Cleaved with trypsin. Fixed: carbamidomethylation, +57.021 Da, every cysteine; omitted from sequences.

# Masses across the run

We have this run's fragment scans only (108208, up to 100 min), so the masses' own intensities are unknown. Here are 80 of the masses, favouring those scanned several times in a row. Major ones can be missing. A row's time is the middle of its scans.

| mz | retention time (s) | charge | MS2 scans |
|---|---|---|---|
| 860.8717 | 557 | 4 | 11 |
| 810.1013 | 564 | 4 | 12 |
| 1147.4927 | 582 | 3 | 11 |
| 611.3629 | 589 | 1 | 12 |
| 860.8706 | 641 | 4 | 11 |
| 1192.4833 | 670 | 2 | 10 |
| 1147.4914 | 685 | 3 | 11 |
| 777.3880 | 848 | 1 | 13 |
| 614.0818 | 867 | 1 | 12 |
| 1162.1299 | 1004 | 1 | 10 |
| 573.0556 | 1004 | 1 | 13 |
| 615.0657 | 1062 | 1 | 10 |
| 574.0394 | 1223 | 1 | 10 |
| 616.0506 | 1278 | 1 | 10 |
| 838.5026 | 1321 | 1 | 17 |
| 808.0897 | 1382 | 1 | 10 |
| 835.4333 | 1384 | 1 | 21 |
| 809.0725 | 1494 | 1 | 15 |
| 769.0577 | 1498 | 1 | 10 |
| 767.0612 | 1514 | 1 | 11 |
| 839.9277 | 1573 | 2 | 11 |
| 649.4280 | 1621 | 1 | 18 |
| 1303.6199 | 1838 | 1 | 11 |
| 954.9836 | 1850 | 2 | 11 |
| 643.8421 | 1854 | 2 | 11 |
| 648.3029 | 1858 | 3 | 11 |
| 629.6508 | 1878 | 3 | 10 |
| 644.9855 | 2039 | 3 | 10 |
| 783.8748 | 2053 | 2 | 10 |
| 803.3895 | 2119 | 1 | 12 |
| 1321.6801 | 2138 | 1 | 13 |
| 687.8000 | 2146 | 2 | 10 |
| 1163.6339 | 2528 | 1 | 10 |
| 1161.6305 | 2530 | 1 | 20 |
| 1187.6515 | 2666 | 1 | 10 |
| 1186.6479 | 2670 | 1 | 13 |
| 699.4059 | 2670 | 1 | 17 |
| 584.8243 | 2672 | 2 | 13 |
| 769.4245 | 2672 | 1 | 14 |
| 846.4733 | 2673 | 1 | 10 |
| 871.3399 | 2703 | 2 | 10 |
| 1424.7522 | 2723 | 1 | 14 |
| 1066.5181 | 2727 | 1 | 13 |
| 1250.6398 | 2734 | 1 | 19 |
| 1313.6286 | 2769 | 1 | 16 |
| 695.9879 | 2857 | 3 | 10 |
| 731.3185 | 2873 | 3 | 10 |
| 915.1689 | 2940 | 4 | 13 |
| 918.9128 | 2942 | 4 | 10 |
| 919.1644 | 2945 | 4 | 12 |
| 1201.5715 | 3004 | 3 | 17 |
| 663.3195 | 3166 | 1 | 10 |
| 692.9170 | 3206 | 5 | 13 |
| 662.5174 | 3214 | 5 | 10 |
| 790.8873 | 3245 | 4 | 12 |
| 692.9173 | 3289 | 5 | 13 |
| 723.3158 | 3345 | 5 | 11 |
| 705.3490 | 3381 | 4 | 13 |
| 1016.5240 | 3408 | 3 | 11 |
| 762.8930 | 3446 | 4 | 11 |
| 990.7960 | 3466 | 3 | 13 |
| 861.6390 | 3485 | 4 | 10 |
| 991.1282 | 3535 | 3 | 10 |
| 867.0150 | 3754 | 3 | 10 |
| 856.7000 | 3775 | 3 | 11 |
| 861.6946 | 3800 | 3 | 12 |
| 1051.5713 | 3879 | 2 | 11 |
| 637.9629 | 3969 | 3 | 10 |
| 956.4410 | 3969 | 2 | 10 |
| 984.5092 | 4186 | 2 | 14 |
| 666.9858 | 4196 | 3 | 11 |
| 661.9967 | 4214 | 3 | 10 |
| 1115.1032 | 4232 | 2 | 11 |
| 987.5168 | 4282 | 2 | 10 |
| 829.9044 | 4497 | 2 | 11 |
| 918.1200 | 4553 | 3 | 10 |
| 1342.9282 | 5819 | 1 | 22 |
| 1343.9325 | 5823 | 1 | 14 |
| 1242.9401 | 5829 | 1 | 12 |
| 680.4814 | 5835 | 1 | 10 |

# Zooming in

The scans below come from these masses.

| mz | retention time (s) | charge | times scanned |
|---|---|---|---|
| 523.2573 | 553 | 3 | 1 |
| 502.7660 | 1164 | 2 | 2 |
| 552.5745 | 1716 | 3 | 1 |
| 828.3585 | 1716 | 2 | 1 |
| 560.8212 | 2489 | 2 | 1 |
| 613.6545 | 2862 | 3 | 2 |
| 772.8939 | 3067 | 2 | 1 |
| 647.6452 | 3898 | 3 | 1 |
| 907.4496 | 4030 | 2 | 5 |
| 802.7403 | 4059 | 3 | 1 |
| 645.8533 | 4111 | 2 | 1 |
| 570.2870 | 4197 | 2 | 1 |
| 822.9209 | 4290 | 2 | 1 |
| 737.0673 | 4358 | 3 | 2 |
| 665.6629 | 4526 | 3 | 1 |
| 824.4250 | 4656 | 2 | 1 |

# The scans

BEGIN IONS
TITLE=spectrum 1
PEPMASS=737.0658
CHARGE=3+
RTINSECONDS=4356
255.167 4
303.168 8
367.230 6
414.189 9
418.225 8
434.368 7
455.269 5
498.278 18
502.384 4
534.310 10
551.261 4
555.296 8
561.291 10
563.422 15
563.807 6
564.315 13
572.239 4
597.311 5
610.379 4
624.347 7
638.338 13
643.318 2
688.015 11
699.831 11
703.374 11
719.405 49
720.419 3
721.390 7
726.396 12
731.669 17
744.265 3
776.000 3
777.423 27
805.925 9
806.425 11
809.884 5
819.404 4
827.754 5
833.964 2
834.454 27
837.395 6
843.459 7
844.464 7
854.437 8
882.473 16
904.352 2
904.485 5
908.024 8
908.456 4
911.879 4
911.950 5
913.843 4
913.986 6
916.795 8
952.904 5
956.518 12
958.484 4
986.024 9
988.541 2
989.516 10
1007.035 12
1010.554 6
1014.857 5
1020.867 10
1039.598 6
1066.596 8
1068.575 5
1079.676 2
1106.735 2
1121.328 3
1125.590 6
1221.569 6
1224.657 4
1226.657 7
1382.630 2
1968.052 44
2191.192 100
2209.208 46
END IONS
Match: QIGPFLDTLVDKYPGVTFAK (0.90)
Annotated peaks: {"303.17": "y6-NH3++", "719.41": "y7+", "777.42": "y14++", "833.96": "y15++", "854.44": "b8-H2O+", "882.47": "y8+", "913.99": "b17-H2O++", "1010.55": "y9+", "1066.60": "b10-H2O+", "1125.59": "y10+", "1224.66": "y11+", "1968.05": "y18+"}

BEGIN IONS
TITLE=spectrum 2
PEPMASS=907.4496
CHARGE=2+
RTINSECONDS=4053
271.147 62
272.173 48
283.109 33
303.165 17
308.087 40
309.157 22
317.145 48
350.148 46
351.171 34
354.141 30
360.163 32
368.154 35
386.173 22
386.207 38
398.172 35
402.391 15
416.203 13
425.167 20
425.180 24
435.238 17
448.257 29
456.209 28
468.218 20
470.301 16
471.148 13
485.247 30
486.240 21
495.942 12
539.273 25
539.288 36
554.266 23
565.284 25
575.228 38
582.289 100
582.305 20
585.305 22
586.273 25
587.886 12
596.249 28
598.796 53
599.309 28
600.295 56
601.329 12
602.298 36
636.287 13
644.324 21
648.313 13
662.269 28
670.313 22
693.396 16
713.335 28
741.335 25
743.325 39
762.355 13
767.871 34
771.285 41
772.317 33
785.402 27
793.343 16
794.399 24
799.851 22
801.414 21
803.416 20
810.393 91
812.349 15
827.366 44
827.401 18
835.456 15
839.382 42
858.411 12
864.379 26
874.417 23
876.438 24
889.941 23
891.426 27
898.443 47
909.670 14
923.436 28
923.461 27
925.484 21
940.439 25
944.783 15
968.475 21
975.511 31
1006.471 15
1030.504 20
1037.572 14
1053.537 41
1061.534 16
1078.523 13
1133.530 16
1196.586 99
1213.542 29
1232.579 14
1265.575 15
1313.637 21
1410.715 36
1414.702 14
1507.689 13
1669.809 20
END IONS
Match: unassigned

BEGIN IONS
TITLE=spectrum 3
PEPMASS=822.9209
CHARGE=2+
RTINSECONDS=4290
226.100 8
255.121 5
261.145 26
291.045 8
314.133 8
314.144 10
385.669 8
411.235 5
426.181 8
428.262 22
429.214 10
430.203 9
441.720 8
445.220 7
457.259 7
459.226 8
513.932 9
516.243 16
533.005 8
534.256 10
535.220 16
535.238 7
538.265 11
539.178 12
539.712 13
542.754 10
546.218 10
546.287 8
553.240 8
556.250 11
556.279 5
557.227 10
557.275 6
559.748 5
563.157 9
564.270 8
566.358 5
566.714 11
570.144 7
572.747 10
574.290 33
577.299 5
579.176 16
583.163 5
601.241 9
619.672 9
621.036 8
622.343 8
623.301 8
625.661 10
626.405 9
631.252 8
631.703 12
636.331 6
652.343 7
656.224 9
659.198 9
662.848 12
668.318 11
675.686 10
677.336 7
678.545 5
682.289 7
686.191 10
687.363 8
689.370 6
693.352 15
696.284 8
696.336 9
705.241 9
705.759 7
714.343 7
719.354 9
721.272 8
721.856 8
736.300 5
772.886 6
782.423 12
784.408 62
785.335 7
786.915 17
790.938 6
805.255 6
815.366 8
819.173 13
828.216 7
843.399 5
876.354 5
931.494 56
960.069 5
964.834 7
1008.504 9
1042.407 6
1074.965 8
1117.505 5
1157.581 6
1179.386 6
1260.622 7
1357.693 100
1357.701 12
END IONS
Match: TWPESLFPMQPVGR (0.90)
Annotated peaks: {"314.13": "internal PES", "411.24": "y4-NH3+", "428.26": "y4+", "574.29": "internal PESLF", "687.36": "y6+", "696.34": "b6-H2O+", "714.34": "b6+", "784.41": "y7+", "843.40": "b7-H2O+", "931.49": "y8+", "1260.62": "y11+", "1357.69": "y12+"}

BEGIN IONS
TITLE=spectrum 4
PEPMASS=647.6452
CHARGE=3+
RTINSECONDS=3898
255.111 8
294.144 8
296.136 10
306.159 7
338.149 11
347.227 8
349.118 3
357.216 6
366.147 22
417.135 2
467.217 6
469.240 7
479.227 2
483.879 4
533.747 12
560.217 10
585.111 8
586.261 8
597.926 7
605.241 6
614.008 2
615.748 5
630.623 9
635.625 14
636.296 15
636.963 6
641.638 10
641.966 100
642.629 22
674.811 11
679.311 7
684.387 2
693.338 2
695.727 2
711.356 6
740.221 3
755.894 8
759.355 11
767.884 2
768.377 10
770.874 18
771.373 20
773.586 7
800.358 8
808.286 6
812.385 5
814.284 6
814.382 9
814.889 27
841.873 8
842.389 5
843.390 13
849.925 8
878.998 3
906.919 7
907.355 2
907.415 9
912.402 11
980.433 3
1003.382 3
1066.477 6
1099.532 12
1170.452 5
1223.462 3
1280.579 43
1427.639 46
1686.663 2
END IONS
Match: QNASLFDVSHMCGFSLK (0.90)
Annotated peaks: {"296.14": "b3-H2O+", "347.23": "y3+", "533.75": "y9++", "641.64": "precursor-H2O+++", "641.97": "precursor-NH3+++", "693.34": "y6-H2O+", "711.36": "y6+", "770.87": "y13++", "771.37": "y13++ isotope", "814.38": "y14++", "842.39": "y7+", "906.92": "y16++", "907.42": "y16++ isotope", "1066.48": "y9+", "1099.53": "b10+", "1280.58": "y11+", "1427.64": "y12+"}

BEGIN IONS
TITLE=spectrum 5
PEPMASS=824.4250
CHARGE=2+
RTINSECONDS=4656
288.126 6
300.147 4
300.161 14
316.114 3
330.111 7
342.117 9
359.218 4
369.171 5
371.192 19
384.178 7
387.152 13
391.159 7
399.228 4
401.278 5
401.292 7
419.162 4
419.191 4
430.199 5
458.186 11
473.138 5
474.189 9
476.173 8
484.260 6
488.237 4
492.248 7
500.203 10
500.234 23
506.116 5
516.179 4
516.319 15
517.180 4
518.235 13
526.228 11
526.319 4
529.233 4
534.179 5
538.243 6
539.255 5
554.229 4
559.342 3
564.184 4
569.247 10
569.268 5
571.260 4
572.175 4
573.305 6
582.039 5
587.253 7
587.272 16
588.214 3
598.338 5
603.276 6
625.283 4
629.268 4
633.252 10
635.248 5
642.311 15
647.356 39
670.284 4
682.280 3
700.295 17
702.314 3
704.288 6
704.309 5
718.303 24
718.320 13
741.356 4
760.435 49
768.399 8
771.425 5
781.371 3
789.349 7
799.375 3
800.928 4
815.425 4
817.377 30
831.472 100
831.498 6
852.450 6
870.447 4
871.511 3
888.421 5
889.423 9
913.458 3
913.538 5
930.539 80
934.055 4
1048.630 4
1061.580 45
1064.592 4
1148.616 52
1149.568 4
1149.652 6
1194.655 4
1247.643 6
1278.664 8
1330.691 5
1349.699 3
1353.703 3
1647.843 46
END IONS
Match: LADAESMVALMDLLR (0.99)
Annotated peaks: {"300.16": "b3+", "316.11": "internal DAE", "371.19": "b4+", "387.15": "internal ADAE", "401.29": "y3+", "419.16": "internal AESM", "500.23": "b5+", "516.32": "y4+", "569.25": "b6-H2O+", "587.27": "b6+", "647.36": "y5+", "700.30": "b7-H2O+", "718.30": "b7+", "760.44": "y6+", "799.38": "b8-H2O+", "815.43": "precursor-H2O++", "817.38": "b8+", "831.47": "y7+", "888.42": "b9+", "930.54": "y8+", "1061.58": "y9+", "1148.62": "y10+", "1330.69": "y12-H2O+", "1647.84": "precursor+"}

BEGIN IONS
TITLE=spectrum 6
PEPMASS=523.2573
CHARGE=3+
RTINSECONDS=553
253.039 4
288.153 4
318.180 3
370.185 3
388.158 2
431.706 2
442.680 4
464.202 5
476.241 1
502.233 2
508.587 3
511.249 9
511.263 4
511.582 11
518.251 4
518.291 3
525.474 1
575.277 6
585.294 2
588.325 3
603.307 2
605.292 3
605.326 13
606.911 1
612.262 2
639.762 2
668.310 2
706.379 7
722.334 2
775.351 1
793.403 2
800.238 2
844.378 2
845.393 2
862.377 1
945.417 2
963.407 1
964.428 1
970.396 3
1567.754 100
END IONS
Match: LGHHGTGDSTSVTGGGK (0.90)
Annotated peaks: {"318.18": "y4+", "518.29": "y6+", "575.28": "b12++", "585.29": "b6-H2O+", "603.31": "b6+", "605.33": "y7+", "706.38": "y8+", "775.35": "b8+", "793.40": "y9+", "844.38": "b9-H2O+", "862.38": "b9+", "945.42": "b10-H2O+", "1567.75": "precursor+"}

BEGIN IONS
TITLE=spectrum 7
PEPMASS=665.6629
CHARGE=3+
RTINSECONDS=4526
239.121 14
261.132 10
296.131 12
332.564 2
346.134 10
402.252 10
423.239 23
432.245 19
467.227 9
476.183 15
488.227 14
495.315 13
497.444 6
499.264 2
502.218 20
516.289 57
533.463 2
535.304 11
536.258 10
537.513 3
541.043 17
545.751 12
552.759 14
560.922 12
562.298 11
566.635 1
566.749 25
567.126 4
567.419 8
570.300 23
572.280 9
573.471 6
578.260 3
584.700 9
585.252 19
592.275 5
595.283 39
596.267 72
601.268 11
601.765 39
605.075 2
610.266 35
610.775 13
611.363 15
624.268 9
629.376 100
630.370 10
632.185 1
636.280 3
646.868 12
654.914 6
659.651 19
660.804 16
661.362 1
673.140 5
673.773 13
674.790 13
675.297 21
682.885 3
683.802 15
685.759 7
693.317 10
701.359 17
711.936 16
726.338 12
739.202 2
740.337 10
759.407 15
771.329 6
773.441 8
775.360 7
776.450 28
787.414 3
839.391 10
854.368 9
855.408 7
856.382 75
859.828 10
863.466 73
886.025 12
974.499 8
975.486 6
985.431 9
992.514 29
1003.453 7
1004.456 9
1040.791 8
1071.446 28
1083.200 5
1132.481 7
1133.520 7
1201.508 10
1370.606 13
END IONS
Match: THN[Deamidated]LEPYFESFINNLR (0.95)
Annotated peaks: {"402.25": "y3+", "423.24": "y7-H2O++", "432.25": "y7++", "467.23": "b4+", "499.26": "y4-NH3+", "516.29": "y4+", "566.75": "b9++", "570.30": "y9++", "578.26": "b5-H2O+", "596.27": "b5+", "601.27": "b10-H2O++", "601.77": "b10-NH3++", "610.27": "b10++", "624.27": "internal PYFES", "629.38": "y5+", "659.65": "precursor-H2O+++", "674.79": "b11-H2O++", "675.30": "b6-H2O+", "683.80": "b11++", "693.32": "b6+", "740.34": "b12++", "759.41": "y6-NH3+", "776.45": "y6+", "856.38": "b7+", "863.47": "y7+", "974.50": "y8-H2O+", "975.49": "y8-NH3+", "985.43": "b8-H2O+", "992.51": "y8+", "1003.45": "b8+", "1132.48": "b9+", "1201.51": "b10-H2O+"}

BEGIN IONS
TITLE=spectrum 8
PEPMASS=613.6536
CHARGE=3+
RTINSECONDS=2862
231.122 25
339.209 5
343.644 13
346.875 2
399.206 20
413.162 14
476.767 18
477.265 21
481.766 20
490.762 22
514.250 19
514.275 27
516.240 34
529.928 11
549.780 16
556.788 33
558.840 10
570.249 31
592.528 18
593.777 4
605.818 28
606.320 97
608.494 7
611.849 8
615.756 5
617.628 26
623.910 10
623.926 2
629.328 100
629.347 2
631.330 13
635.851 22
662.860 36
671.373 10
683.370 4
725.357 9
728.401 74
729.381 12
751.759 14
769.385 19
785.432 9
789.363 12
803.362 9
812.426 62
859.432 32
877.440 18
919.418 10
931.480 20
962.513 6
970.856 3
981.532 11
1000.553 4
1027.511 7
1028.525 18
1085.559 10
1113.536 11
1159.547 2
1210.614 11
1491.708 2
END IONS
Match: RQILGDEPAMVLPDER (0.90)
Annotated peaks: {"399.21": "internal PAMV", "490.76": "b9++", "514.28": "y9++", "516.24": "y4+", "605.82": "b11++", "629.33": "y5+", "683.37": "b6+", "728.40": "y6+", "769.39": "y14-NH3++", "812.43": "b7+", "859.43": "y7+", "962.51": "b9-H2O+", "1027.51": "y9+", "1210.61": "b11+"}

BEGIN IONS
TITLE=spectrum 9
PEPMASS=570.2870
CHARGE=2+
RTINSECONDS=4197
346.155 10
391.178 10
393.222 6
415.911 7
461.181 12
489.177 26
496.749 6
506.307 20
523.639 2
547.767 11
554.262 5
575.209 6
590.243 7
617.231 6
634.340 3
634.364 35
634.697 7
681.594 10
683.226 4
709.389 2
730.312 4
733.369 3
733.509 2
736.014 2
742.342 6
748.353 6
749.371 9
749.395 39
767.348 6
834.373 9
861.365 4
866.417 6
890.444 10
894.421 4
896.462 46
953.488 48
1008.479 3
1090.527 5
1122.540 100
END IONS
Match: WGFDQLFAR (0.99)
Annotated peaks: {"391.18": "b3+", "393.22": "y3+", "506.31": "y4+", "617.23": "b5-NH3+", "634.36": "y5+", "730.31": "b6-NH3+", "749.40": "y6+", "866.42": "a7+", "894.42": "b7+", "896.46": "y7+", "953.49": "y8+"}

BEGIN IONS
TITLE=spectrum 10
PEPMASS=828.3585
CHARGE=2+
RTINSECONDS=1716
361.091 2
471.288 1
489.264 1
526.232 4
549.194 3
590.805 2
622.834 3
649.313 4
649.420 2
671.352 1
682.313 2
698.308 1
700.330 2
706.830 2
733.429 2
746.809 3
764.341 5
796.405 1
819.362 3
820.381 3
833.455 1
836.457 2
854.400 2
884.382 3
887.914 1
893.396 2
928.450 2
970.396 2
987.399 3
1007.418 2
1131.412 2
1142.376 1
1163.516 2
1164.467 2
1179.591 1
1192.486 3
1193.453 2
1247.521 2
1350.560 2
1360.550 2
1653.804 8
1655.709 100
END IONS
Match: EDFTQRDDANWMK (0.90)
Annotated peaks: {"649.31": "y5+", "764.34": "y6+", "819.36": "precursor-H2O++", "1192.49": "b10+", "1360.55": "b11-H2O+", "1655.71": "precursor+"}

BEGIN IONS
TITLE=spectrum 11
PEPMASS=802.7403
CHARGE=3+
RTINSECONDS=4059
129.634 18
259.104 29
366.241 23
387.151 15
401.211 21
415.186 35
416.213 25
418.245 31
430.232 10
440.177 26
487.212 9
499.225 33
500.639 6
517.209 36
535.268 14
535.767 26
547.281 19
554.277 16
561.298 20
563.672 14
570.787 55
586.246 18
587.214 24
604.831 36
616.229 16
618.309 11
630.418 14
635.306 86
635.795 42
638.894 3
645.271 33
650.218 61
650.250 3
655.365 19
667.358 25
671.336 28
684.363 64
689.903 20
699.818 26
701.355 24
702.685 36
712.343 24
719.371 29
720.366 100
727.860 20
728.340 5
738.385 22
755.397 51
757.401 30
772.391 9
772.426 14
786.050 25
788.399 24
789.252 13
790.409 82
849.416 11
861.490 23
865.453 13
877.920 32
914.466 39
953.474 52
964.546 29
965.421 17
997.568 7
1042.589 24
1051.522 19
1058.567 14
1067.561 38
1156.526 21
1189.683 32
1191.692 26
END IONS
Match: QQSINLAQGEAEALYATAEATAR (0.90)
Annotated peaks: {"387.15": "internal GEAE", "401.21": "y4-NH3+", "418.25": "y4+", "547.28": "y5+", "618.31": "y6+", "684.36": "b6+", "701.36": "y7-H2O+", "719.37": "y7+", "738.39": "b7-NH3+", "755.40": "b7+", "772.39": "y8-H2O+", "790.41": "y8+", "865.45": "b8-H2O+", "953.47": "y9+", "1051.52": "b10-H2O+"}

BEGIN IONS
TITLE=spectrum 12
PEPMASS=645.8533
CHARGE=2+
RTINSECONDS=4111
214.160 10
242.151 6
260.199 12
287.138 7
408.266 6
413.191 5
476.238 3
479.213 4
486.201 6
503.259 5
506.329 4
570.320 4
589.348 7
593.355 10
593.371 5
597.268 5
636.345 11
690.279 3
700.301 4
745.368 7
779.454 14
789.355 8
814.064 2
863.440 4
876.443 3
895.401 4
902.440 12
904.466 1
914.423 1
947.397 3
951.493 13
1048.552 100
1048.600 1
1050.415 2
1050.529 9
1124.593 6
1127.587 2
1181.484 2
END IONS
Match: QLPGDWSFVLK at M+1 (0.99)
Annotated peaks: {"214.16": "a2+", "242.15": "b2+", "260.20": "y2+", "506.33": "y4+", "593.37": "y5+", "636.35": "precursor-H2O++", "779.45": "y6+", "914.42": "b8-NH3+", "951.49": "y8+", "1048.55": "y9+"}

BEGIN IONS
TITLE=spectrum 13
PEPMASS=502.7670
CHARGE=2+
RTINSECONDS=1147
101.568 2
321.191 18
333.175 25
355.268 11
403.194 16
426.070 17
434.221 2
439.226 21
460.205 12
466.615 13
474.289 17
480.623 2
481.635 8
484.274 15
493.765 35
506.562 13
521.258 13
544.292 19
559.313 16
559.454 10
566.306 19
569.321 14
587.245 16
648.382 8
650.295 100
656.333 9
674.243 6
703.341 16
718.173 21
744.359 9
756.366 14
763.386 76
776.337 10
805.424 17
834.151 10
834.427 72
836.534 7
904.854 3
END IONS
Match: VAAIQ[Deamidated]MTGGR (0.55)
Annotated peaks: {"484.27": "b5+", "493.77": "precursor-H2O++", "521.26": "y5+", "650.30": "y6+", "756.37": "b8-NH3+", "763.39": "y7+", "834.43": "y8+"}

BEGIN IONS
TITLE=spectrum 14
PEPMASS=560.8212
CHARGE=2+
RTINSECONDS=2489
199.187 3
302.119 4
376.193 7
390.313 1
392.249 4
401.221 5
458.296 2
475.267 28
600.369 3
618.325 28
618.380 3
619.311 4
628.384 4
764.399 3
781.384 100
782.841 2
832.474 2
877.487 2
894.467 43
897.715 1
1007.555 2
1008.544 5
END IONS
Match: LLLYTLN[Deamidated]GGR (0.95)
Annotated peaks: {"618.33": "y6+", "781.38": "y7+", "832.47": "b7+", "894.47": "y8+", "1007.56": "y9+"}

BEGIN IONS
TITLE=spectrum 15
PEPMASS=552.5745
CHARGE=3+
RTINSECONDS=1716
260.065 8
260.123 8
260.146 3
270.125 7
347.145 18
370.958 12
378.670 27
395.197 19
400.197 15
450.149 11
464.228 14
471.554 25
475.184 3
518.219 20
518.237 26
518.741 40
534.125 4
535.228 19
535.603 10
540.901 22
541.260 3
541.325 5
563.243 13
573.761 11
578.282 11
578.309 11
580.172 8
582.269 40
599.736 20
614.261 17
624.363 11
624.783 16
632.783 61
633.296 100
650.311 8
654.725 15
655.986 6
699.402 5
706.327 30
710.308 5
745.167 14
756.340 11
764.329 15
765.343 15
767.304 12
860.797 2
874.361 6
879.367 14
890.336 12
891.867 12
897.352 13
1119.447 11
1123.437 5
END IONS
Match: EDFTQRDDANWMK (0.99)
Annotated peaks: {"400.20": "internal QRD", "464.23": "y3+", "475.18": "b4-H2O+", "518.24": "y8++", "573.76": "y9-NH3++", "578.28": "y4+", "582.27": "y9++", "632.78": "y10++", "706.33": "y11++", "764.33": "y6+", "874.36": "b7-H2O+", "879.37": "y7+"}

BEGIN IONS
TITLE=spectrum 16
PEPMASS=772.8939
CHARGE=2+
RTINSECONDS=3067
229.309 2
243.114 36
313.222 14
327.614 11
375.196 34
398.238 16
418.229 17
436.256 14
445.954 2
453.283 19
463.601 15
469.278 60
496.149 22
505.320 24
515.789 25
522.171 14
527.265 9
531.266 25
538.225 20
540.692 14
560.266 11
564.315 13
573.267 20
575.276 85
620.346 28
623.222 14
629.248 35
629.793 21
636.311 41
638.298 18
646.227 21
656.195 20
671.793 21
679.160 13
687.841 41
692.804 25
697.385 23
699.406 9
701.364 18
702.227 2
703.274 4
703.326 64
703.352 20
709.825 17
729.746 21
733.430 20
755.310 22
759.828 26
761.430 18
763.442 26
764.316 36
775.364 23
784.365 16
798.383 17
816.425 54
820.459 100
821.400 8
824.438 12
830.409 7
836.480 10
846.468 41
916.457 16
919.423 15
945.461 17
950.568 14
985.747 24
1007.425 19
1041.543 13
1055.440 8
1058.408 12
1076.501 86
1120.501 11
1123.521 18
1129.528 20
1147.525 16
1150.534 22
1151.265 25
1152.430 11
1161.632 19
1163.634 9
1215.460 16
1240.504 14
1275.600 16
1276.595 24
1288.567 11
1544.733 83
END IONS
Match: GIVQAMELQAEAER (0.99)
Annotated peaks: {"375.20": "y3+", "398.24": "b4+", "469.28": "b5+", "575.28": "y5+", "629.79": "y11-NH3++", "638.30": "y11++", "687.84": "y12++", "703.33": "y6+", "816.43": "y7+", "824.44": "b8-H2O+", "945.46": "y8+", "1041.54": "b10+", "1076.50": "y9+", "1129.53": "y10-H2O+", "1147.53": "y10+", "1275.60": "y11+", "1276.60": "y11+ isotope"}

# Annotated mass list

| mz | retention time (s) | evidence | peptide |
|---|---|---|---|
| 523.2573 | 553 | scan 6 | LGHHGTGDSTSVTGGGK |
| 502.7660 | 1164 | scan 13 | VAAIQ[Deamidated]MTGGR (uncertain) |
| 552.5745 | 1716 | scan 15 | EDFTQRDDANWMK |
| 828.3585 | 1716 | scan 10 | EDFTQRDDANWMK |
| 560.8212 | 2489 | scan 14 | LLLYTLN[Deamidated]GGR |
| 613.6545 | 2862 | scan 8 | RQILGDEPAMVLPDER |
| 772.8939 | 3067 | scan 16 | GIVQAMELQAEAER |
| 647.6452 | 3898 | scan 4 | QNASLFDVSHMCGFSLK |
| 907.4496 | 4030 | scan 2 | unknown |
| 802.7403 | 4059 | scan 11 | QQSINLAQGEAEALYATAEATAR |
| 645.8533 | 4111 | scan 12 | QLPGDWSFVLK at M+1 |
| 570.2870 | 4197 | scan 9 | WGFDQLFAR |
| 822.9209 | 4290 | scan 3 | TWPESLFPMQPVGR |
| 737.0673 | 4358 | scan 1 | QIGPFLDTLVDKYPGVTFAK |
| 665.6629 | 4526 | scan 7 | THN[Deamidated]LEPYFESFINNLR |
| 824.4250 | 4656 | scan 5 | LADAESMVALMDLLR |